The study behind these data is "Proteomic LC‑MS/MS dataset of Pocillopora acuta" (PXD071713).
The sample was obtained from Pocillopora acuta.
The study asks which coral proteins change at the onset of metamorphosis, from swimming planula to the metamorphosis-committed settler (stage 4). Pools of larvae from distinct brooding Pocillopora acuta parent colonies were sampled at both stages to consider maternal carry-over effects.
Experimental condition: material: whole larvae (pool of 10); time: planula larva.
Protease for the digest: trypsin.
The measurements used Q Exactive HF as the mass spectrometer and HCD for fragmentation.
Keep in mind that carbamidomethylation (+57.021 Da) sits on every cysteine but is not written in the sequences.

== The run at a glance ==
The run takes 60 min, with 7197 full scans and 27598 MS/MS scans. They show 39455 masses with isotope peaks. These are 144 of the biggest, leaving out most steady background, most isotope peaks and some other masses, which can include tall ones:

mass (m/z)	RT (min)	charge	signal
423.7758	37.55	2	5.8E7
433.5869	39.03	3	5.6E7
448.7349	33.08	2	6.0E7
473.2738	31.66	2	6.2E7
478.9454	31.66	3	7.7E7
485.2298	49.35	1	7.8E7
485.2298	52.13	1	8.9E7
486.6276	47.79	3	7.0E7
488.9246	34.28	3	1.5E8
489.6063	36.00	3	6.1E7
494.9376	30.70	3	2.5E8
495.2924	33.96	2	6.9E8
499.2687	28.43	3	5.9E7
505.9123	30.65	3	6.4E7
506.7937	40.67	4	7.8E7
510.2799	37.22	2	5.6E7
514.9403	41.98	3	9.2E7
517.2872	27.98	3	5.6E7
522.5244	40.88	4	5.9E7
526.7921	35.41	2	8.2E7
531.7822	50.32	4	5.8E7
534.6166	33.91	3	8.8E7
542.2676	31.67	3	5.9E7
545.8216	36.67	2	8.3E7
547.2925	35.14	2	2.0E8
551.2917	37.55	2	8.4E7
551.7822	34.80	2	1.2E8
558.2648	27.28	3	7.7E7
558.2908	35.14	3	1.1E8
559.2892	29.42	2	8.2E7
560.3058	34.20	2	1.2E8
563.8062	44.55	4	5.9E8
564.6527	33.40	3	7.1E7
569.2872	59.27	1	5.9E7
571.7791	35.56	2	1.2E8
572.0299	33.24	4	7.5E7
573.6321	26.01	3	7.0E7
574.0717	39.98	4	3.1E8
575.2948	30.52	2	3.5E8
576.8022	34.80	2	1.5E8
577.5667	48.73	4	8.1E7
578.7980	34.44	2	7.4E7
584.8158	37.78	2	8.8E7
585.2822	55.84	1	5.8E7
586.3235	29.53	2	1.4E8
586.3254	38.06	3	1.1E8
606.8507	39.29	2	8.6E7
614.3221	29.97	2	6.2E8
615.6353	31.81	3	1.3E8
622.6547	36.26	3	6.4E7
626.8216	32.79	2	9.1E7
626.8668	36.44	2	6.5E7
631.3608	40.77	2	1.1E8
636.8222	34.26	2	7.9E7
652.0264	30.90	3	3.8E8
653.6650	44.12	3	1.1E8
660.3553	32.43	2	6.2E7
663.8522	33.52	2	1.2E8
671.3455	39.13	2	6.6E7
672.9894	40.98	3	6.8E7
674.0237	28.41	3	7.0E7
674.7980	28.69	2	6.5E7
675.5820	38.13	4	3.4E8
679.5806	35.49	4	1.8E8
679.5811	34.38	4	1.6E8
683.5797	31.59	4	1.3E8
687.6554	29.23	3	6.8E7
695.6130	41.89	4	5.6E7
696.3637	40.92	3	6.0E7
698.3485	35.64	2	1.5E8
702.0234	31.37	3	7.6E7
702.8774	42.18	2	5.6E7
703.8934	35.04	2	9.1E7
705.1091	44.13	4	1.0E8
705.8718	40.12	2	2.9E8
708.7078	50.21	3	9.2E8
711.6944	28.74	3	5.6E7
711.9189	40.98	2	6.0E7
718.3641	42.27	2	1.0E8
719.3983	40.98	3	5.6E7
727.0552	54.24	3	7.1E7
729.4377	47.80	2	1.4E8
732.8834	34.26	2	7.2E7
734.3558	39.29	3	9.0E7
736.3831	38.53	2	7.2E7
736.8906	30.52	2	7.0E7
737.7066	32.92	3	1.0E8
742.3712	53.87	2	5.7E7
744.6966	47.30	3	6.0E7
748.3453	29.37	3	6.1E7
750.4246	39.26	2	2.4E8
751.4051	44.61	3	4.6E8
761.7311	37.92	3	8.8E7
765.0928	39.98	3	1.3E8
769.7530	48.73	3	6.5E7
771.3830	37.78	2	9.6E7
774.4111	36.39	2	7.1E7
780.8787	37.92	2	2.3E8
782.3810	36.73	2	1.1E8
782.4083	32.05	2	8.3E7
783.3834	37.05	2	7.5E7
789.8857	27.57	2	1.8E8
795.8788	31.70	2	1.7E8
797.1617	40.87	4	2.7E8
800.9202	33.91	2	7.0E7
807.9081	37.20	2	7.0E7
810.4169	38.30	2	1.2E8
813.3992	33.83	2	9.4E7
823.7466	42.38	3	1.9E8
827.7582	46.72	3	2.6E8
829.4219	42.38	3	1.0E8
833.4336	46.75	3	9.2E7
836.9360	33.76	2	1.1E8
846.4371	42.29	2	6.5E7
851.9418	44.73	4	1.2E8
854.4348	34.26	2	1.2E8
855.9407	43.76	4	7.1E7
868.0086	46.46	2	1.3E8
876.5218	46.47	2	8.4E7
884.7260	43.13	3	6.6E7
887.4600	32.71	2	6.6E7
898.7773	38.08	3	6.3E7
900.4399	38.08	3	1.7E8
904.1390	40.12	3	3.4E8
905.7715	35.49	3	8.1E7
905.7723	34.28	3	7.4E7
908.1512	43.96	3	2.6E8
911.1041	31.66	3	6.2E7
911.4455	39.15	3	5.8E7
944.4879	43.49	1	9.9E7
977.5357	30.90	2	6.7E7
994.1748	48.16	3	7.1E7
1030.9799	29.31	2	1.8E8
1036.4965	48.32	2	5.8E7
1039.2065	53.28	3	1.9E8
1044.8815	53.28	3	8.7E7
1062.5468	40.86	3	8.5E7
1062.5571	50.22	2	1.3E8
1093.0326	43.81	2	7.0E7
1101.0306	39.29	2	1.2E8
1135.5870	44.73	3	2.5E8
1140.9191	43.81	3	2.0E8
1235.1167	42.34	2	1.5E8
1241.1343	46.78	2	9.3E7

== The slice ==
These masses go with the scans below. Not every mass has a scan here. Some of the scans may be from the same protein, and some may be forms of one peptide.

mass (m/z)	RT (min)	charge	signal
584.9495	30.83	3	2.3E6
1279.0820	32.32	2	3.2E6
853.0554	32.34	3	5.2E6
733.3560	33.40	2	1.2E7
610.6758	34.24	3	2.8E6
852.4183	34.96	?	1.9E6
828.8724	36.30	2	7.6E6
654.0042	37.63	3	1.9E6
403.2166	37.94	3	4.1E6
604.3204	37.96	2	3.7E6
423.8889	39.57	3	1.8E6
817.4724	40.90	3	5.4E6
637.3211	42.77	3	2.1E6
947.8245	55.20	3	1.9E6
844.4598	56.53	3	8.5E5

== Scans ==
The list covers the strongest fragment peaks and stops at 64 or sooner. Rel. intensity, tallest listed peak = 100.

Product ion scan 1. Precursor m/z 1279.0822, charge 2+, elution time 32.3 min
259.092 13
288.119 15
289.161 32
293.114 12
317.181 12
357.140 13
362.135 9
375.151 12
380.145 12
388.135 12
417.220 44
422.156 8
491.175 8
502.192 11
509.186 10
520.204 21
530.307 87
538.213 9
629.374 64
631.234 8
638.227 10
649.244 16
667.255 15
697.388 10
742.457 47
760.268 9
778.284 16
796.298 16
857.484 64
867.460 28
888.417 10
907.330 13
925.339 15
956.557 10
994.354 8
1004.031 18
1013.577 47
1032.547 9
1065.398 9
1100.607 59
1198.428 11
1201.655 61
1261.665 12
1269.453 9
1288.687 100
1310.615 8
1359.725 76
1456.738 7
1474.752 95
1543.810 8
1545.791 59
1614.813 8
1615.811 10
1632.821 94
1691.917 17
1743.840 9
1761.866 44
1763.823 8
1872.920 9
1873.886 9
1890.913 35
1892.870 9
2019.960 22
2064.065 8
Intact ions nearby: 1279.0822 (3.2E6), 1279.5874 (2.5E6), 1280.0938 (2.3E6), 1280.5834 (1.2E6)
Peptide: SAESYEEESADASTSGVDIVLQNR [99%]
From: Translationally-controlled tumor protein homolog (pdam_00014299, A0A3M6V4F1, Pocillopora damicornis)
Assigned peaks: 289.16 (y2), 417.22 (y3), 530.31 (y4), 629.37 (y5), 742.46 (y6), 857.48 (y7), 956.56 (y8), 1013.58 (y9), 1100.61 (y10), 1201.66 (y11), 1288.69 (y12), 1359.73 (y13), 1474.75 (y14), 1545.79 (y15), 1632.82 (y16), 1761.87 (y17), 1890.91 (y18), 2019.96 (y19), 288.12 (b3), 375.15 (b4), 538.21 (b5), 667.26 (b6), 796.30 (b7), 925.34 (b8), 1198.43 (b11), 1456.74 (y14-H2O), 1614.81 (y16-H2O), 1615.81 (y16-NH3), 1743.84 (y17-H2O), 1872.92 (y18-H2O), 1873.89 (y18-NH3), 357.14 (b4-H2O), 520.20 (b5-H2O), 649.24 (b6-H2O), 778.28 (b7-H2O), 907.33 (b8-H2O), 994.35 (b9-H2O), 1065.40 (b10-H2O), 259.09 (internal EE), 293.11 (internal YE), 362.14 (internal ESY-H2O), 380.15 (internal ESY), 388.14 (internal EEE), 422.16 (internal YEE), 509.19 (internal ESYE)

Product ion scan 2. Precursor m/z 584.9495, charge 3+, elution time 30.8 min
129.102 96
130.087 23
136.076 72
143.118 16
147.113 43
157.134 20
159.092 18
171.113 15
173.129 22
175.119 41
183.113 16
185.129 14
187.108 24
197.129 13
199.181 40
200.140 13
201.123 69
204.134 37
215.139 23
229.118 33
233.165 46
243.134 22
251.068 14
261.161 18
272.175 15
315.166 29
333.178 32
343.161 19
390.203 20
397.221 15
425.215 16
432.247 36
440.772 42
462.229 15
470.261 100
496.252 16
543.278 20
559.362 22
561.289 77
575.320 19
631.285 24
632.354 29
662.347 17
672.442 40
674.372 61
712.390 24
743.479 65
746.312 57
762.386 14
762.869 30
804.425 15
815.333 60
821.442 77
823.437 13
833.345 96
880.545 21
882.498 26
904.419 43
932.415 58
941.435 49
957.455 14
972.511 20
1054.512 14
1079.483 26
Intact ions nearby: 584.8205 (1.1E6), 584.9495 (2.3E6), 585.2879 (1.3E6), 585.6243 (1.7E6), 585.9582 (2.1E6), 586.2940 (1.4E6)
Peptide: MREVDDSVFIEVEGK [90%]
From: Translationally-controlled tumor protein homolog (pdam_00014299, A0A3M6V4F1, Pocillopora damicornis)
Assigned peaks: 147.11 (y1), 204.13 (y2), 333.18 (y3), 432.25 (y4), 561.29 (y5), 674.37 (y6), 821.44 (y7), 631.29 (b5), 746.31 (b6), 833.35 (b7), 932.42 (b8), 1079.48 (b9), 129.10 (y1-H2O), 130.09 (y1-NH3), 187.11 (y2-NH3), 315.17 (y3-H2O), 543.28 (y5-H2O), 815.33 (b7-H2O), 904.42 (a8), 390.20 (internal FIE)

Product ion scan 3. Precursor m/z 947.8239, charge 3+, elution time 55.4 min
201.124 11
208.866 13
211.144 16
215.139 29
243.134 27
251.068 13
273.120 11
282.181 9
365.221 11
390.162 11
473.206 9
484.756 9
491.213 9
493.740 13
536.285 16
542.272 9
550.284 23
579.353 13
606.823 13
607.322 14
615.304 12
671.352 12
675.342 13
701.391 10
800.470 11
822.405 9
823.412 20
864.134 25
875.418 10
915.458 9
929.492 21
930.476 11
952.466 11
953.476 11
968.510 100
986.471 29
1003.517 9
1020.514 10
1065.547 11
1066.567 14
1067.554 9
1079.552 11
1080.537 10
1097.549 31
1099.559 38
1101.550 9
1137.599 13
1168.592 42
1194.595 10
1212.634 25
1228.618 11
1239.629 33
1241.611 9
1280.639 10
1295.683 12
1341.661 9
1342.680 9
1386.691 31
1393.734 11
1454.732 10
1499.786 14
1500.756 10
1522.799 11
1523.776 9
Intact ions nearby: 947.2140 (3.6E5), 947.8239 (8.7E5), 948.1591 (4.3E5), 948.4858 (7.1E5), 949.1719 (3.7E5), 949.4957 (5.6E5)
Peptide: IEPPDKAWQYLLFAAEPYETIAFK via the M+1 peak [90%]
From: Splicing factor 3A subunit 2 (pdam_00004033, A0A3M6UBY6, Pocillopora damicornis)
Assigned peaks: 365.22 (y3), 579.35 (y5), 968.51 (y8), 484.76 (y8^2), 1097.55 (y9), 1168.59 (y10), 1239.63 (y11), 1386.69 (y12), 1499.79 (y13), 243.13 (b2), 1065.55 (b9), 1228.62 (b10), 1341.66 (b11), 671.35 (b11^2), 1079.55 (y9-H2O), 1080.54 (y9-NH3), 215.14 (a2), 491.21 (internal PYET)

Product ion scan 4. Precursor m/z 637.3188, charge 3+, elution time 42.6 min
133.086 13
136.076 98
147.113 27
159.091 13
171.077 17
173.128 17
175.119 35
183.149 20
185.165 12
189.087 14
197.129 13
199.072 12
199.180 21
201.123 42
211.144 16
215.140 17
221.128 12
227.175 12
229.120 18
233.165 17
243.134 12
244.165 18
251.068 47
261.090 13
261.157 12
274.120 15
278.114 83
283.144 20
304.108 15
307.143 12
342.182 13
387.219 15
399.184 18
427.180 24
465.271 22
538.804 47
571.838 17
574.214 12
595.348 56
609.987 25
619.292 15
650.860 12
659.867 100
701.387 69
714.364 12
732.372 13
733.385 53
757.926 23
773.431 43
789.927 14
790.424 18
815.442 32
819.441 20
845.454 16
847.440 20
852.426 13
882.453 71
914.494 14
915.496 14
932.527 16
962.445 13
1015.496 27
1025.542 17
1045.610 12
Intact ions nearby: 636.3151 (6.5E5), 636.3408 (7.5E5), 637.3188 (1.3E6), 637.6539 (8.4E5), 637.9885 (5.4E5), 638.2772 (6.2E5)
Peptide: ESDLM(ox)ELFRPFGPISR [99%]
From: RRM domain-containing protein (pdam_00000127, A0A3M6UX16, Pocillopora damicornis)
Assigned peaks: 175.12 (y1), 773.43 (y7), 387.22 (y7^2), 465.27 (y8^2), 538.80 (y9^2), 595.35 (y10^2), 659.87 (y11^2), 733.39 (y12^2), 789.93 (y13^2), 847.44 (y14^2), 650.86 (y11-H2O^2), 701.39 (y12-CH4SO^2), 757.93 (y13-CH4SO^2), 815.44 (y14-CH4SO^2), 199.07 (b2-H2O), 427.18 (b4-H2O), 574.21 (b5-H2O), 189.09 (a2), 790.42 (y13^2 iso1)
Likely also present: MPLLEIITTDK (2+), giving 147.11 (y1), 342.18 (b3), 819.44 (y7), 932.53 (y8), 1045.61 (y9)

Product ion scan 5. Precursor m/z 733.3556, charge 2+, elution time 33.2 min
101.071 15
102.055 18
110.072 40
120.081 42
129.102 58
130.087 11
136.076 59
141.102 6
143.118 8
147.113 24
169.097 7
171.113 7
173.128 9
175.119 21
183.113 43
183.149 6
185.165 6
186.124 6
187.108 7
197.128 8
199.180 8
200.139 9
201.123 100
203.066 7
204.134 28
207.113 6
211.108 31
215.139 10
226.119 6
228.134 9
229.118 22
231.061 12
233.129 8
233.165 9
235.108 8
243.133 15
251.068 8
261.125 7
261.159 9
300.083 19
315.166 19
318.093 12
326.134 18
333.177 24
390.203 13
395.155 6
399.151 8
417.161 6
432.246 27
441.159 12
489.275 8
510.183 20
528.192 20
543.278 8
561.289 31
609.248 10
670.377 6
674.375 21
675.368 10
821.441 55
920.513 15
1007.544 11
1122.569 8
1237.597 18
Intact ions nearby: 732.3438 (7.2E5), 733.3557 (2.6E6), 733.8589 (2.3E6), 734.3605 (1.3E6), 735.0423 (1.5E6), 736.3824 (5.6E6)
Compared with scan 2, the neutral mass is about 287.13 Da lighter. Shared peaks include that scan's y1, y2, y3, y4, y5, y6 and y7.
Peptide: EVDDSVFIEVEGK [99%]
From: Translationally-controlled tumor protein homolog (pdam_00014299, A0A3M6V4F1, Pocillopora damicornis)
Assigned peaks: 147.11 (y1), 204.13 (y2), 333.18 (y3), 432.25 (y4), 561.29 (y5), 674.38 (y6), 821.44 (y7), 920.51 (y8), 1007.54 (y9), 1122.57 (y10), 1237.60 (y11), 229.12 (b2), 129.10 (y1-H2O), 130.09 (y1-NH3), 186.12 (y2-H2O), 187.11 (y2-NH3), 315.17 (y3-H2O), 543.28 (y5-H2O), 211.11 (b2-H2O), 326.13 (b3-H2O), 441.16 (b4-H2O), 528.19 (b5-H2O), 102.06 (a1), 201.12 (a2), 203.07 (internal DS), 215.14 (internal IE-CO), 231.06 (internal DD), 233.17 (internal FI-CO), 243.13 (internal IE), 261.16 (internal FI), 300.08 (internal DDS-H2O), 318.09 (internal DDS), 390.20 (internal FIE), 417.16 (internal VDDS), 120.08 (imm F)

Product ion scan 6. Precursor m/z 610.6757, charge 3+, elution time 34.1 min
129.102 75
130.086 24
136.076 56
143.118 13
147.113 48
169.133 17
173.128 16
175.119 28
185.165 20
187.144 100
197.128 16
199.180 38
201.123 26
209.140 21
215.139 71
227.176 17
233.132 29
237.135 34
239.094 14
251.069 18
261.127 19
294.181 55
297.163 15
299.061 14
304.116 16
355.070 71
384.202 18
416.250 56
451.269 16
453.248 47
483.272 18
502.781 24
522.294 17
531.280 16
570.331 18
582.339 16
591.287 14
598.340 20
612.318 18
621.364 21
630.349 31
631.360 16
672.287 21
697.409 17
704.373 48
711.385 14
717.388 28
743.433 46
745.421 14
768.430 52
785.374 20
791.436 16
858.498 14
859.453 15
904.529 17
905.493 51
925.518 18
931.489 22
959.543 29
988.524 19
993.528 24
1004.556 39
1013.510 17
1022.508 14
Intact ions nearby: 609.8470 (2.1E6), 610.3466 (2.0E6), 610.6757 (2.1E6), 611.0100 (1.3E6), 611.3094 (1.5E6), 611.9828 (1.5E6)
Peptide: LHEGPGIIGNVLVDPTAK [99%]
From: mannose-1-phosphate guanylyltransferase (PMEA_00027849, A0AAU9XQS3, Pocillopora meandrina)
Assigned peaks: 147.11 (y1), 416.25 (y4), 531.28 (y5), 630.35 (y6), 743.43 (y7), 697.41 (y14^2), 591.29 (b6), 704.37 (b7), 988.52 (b10), 129.10 (y1-H2O), 130.09 (y1-NH3), 201.12 (y2-NH3)
Likely also present: TIVHFVVEFK (2+), giving 215.14 (b2), 294.18 (y2), 451.27 (b4), 522.29 (y4), 598.34 (b5), 621.36 (y5), 768.43 (y6), 905.49 (y7), 925.52 (b8), 1004.56 (y8)

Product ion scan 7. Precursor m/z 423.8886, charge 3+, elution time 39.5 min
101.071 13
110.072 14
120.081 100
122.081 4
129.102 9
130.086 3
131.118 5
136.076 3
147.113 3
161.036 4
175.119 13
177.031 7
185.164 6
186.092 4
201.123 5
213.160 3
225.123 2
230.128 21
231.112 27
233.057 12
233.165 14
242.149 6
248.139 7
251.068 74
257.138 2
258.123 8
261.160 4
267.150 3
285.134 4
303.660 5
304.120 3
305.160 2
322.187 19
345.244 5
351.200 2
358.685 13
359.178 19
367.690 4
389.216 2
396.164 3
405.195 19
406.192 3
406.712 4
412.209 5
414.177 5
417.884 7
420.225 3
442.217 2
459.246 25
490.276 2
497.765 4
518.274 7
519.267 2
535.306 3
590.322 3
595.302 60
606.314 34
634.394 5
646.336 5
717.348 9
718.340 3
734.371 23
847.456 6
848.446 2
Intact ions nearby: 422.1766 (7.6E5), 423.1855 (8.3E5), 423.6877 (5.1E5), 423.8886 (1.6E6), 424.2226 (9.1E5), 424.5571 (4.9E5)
Peptide: QFFLQFHFR [99%]
From: Splicing factor 3A subunit 2 (pdam_00004033, A0A3M6UBY6, Pocillopora damicornis)
Assigned peaks: 175.12 (y1), 322.19 (y2), 459.25 (y3), 230.13 (y3^2), 606.31 (y4), 303.66 (y4^2), 734.37 (y5), 367.69 (y5^2), 847.46 (y6), 497.77 (y7^2), 305.16 (y2-NH3), 442.22 (y3-NH3), 717.35 (y5-NH3), 359.18 (y5-NH3^2), 258.12 (b2-H2O), 405.20 (b3-H2O), 518.27 (b4-H2O), 646.34 (b5-H2O), 101.07 (a1), 248.14 (a2), 417.88 (prec-H2O^3), 233.17 (internal FL-CO), 242.15 (internal LQ), 257.14 (internal FH-CO), 261.16 (internal FL), 285.13 (internal FH), 389.22 (internal FLQ), 110.07 (imm H), 120.08 (imm F)

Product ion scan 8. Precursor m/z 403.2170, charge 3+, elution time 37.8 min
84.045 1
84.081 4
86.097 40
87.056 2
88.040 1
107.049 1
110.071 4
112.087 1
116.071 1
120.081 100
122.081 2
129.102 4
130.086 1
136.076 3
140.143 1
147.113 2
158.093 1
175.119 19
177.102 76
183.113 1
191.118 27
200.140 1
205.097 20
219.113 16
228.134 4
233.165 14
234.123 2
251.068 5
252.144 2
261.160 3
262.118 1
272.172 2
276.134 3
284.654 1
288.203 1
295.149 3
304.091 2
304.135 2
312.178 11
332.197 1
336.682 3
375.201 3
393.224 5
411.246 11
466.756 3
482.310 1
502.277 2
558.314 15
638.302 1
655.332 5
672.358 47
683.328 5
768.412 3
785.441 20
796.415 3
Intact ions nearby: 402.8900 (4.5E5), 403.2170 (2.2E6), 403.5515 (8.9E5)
Peptide: GFAFINFVHR [99%]
From: RRM domain-containing protein (pdam_00000127, A0A3M6UX16, Pocillopora damicornis)
Assigned peaks: 175.12 (y1), 312.18 (y2), 411.25 (y3), 558.31 (y4), 672.36 (y5), 336.68 (y5^2), 785.44 (y6), 393.22 (y6^2), 466.76 (y7^2), 502.28 (y8^2), 205.10 (b2), 276.13 (b3), 158.09 (y1-NH3), 295.15 (y2-NH3), 655.33 (y5-NH3), 768.41 (y6-NH3), 177.10 (a2), 191.12 (internal FA-CO), 200.14 (internal IN-CO), 219.11 (internal FA), 228.13 (internal IN), 233.17 (internal FI-CO), 234.12 (internal NF-CO), 261.16 (internal FI), 262.12 (internal NF), 332.20 (internal AFI), 375.20 (internal FIN), 86.10 (imm L/I), 87.06 (imm N), 110.07 (imm H), 112.09 (imm R-NH3), 120.08 (imm F)

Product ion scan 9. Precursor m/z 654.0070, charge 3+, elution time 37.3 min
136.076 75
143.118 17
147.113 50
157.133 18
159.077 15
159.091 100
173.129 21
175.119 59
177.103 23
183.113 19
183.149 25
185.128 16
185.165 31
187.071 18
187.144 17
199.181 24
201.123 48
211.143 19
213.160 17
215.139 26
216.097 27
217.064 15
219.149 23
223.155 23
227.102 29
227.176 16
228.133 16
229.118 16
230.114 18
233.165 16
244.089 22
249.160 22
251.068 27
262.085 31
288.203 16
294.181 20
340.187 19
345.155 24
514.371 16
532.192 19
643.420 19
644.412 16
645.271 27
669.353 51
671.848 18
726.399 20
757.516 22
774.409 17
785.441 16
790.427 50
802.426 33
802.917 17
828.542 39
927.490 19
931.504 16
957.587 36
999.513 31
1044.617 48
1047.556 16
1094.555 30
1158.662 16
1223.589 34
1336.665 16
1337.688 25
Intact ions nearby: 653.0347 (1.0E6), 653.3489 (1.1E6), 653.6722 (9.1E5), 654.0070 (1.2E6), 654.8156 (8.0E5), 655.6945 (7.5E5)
Peptide: NELGPLIEYEQEIEKR [90%]
From: Kinesin motor domain-containing protein (pdam_00015831, A0A3M6T5N6, Pocillopora damicornis)
Assigned peaks: 175.12 (y1), 802.43 (y6), 1094.56 (y8), 1223.59 (y9), 1336.67 (y10), 244.09 (b2), 216.10 (a2), 136.08 (imm Y)

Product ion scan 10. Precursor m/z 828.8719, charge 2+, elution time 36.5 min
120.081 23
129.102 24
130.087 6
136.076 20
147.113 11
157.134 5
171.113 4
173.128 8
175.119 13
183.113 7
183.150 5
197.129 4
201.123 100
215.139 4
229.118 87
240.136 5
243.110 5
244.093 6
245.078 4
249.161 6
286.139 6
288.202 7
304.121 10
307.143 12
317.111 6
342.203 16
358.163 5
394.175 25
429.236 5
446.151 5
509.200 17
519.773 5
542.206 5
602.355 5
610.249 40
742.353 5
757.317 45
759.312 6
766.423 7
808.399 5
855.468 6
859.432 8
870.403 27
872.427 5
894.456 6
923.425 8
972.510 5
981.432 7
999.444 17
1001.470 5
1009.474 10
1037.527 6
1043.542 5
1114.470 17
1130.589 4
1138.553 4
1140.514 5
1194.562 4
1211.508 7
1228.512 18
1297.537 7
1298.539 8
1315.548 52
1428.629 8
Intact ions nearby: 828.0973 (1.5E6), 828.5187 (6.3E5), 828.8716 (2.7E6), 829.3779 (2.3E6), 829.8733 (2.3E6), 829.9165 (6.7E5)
Peptide: DLLSNDELFTDSCK [99%]
From: Translationally-controlled tumor protein homolog (pdam_00014299, A0A3M6V4F1, Pocillopora damicornis)
Assigned peaks: 147.11 (y1), 307.14 (y2), 394.18 (y3), 509.20 (y4), 610.25 (y5), 757.32 (y6), 870.40 (y7), 999.44 (y8), 1114.47 (y9), 1228.51 (y10), 1315.55 (y11), 1428.63 (y12), 229.12 (b2), 342.20 (b3), 429.24 (b4), 129.10 (y1-H2O), 130.09 (y1-NH3), 981.43 (y8-H2O), 1297.54 (y11-H2O), 201.12 (a2), 245.08 (internal DE), 317.11 (internal SND), 358.16 (internal DEL), 446.15 (internal SNDE), 120.08 (imm F), 1298.54 (y11-H2O iso1)

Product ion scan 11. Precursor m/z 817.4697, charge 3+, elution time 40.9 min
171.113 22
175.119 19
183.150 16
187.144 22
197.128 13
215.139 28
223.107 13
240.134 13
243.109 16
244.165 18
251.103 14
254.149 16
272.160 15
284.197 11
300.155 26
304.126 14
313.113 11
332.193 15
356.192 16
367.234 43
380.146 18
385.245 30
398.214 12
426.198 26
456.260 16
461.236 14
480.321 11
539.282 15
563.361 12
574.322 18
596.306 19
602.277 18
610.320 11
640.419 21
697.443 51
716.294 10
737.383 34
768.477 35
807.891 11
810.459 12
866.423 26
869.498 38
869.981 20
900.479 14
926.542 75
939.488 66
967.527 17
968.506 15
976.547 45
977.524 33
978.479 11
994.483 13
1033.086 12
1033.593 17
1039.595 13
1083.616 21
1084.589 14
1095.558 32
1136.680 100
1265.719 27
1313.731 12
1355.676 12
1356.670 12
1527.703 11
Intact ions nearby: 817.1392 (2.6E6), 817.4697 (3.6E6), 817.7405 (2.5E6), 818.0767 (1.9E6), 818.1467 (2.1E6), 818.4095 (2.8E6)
Peptide: LGITITISQEKEPLGTAGPLALAR via the M+1 peak [90%]
From: mannose-1-phosphate guanylyltransferase (PMEA_00027849, A0AAU9XQS3, Pocillopora meandrina)
Assigned peaks: 175.12 (y1), 640.42 (y6), 697.44 (y7), 768.48 (y8), 926.54 (y10), 1136.68 (y12), 1265.72 (y13), 976.55 (y19^2), 1033.09 (y20^2), 1083.62 (y21^2), 171.11 (b2), 284.20 (b3), 385.25 (b4), 1313.73 (b12), 367.23 (b4-H2O), 480.32 (b5-H2O), 254.15 (internal GIT-H2O), 272.16 (internal GIT), 1033.59 (y20^2 iso1)

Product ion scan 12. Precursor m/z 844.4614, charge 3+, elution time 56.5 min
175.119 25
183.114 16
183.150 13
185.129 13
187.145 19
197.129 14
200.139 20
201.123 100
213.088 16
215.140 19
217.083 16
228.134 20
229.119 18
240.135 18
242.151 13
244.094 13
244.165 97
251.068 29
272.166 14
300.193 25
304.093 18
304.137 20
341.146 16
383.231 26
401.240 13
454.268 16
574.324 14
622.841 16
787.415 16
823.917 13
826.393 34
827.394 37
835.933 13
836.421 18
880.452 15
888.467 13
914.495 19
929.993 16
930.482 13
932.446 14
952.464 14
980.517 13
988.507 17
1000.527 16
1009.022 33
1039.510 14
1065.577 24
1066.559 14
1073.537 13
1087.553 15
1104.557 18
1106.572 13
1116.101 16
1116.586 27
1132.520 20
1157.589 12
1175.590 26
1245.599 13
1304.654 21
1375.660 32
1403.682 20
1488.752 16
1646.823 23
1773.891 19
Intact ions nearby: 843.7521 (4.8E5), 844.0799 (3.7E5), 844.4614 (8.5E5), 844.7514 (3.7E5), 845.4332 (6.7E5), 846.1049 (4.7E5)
Peptide: SLVTLGTVISALAEASENSISKDPK via the M+1 peak [99%]
From: Kinesin motor domain-containing protein (pdam_00015831, A0A3M6T5N6, Pocillopora damicornis)
Assigned peaks: 244.17 (y2), 574.32 (y5), 888.47 (y8), 1104.56 (y10), 1175.59 (y11), 1304.65 (y12), 1375.66 (y13), 1488.75 (y14), 1646.82 (y16), 823.92 (y16^2), 880.45 (y17^2), 929.99 (y18^2), 980.52 (y19^2), 1009.02 (y20^2), 1065.58 (y21^2), 1116.10 (y22^2), 201.12 (b2), 300.19 (b3), 401.24 (b4), 1157.59 (y11-H2O), 1000.53 (y20-NH3^2), 183.11 (b2-H2O), 383.23 (b4-H2O), 185.13 (internal AL), 187.15 (internal TL-CO), 197.13 (internal TL-H2O), 213.09 (internal DP), 215.14 (internal TL), 217.08 (internal SE), 244.09 (internal EN)

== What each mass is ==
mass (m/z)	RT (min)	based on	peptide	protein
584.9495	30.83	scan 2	MREVDDSVFIEVEGK	Translationally-controlled tumor protein homolog (A0A3M6V4F1)
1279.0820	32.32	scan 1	SAESYEEESADASTSGVDIVLQNR	Translationally-controlled tumor protein homolog (A0A3M6V4F1)
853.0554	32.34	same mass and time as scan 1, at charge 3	SAESYEEESADASTSGVDIVLQNR	Translationally-controlled tumor protein homolog (A0A3M6V4F1)
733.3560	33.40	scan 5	EVDDSVFIEVEGK	Translationally-controlled tumor protein homolog (A0A3M6V4F1)
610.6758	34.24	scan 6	LHEGPGIIGNVLVDPTAK	mannose-1-phosphate guanylyltransferase (A0AAU9XQS3)
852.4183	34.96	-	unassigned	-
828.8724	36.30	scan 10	DLLSNDELFTDSCK	Translationally-controlled tumor protein homolog (A0A3M6V4F1)
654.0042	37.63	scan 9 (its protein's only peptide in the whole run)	NELGPLIEYEQEIEKR	Kinesin motor domain-containing protein (A0A3M6T5N6) (rests on one peptide)
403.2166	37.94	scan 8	GFAFINFVHR	RRM domain-containing protein (A0A3M6UX16)
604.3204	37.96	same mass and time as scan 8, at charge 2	GFAFINFVHR	RRM domain-containing protein (A0A3M6UX16)
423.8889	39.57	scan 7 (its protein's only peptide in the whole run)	QFFLQFHFR	Splicing factor 3A subunit 2 (A0A3M6UBY6) (rests on one peptide)
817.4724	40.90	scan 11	LGITITISQEKEPLGTAGPLALAR via the M+1 peak	mannose-1-phosphate guanylyltransferase (A0AAU9XQS3)
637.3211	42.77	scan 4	ESDLM(ox)ELFRPFGPISR	RRM domain-containing protein (A0A3M6UX16)
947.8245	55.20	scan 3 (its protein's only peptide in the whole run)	IEPPDKAWQYLLFAAEPYETIAFK via the M+1 peak	Splicing factor 3A subunit 2 (A0A3M6UBY6) (rests on one peptide)
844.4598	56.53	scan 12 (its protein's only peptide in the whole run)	SLVTLGTVISALAEASENSISKDPK via the M+1 peak	Kinesin motor domain-containing protein (A0A3M6T5N6) (rests on one peptide)

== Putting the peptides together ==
- Scans 1, 2, 5 and 10: 4 peptides of Translationally-controlled tumor protein homolog (pdam_00014299, A0A3M6V4F1, Pocillopora damicornis). These scans cover residues 6-34 and 52-75 of its 496 residues.
- Scans 3 and 7: 2 peptides of Splicing factor 3A subunit 2 (pdam_00004033, A0A3M6UBY6, Pocillopora damicornis). These scans cover residues 159-182 and 205-213 of its 257 residues.
- Scans 4 and 8: 2 peptides of RRM domain-containing protein (pdam_00000127, A0A3M6UX16, Pocillopora damicornis). These scans cover residues 225-240 and 254-263 of its 319 residues.
- Scans 6 and 11: 2 peptides of mannose-1-phosphate guanylyltransferase (PMEA_00027849, A0AAU9XQS3, Pocillopora meandrina). These scans cover residues 73-96 and 246-263 of its 355 residues.
- Scans 9 and 12: 2 peptides of Kinesin motor domain-containing protein (pdam_00015831, A0A3M6T5N6, Pocillopora damicornis). These scans cover residues 263-287 and 924-939 of its 1165 residues.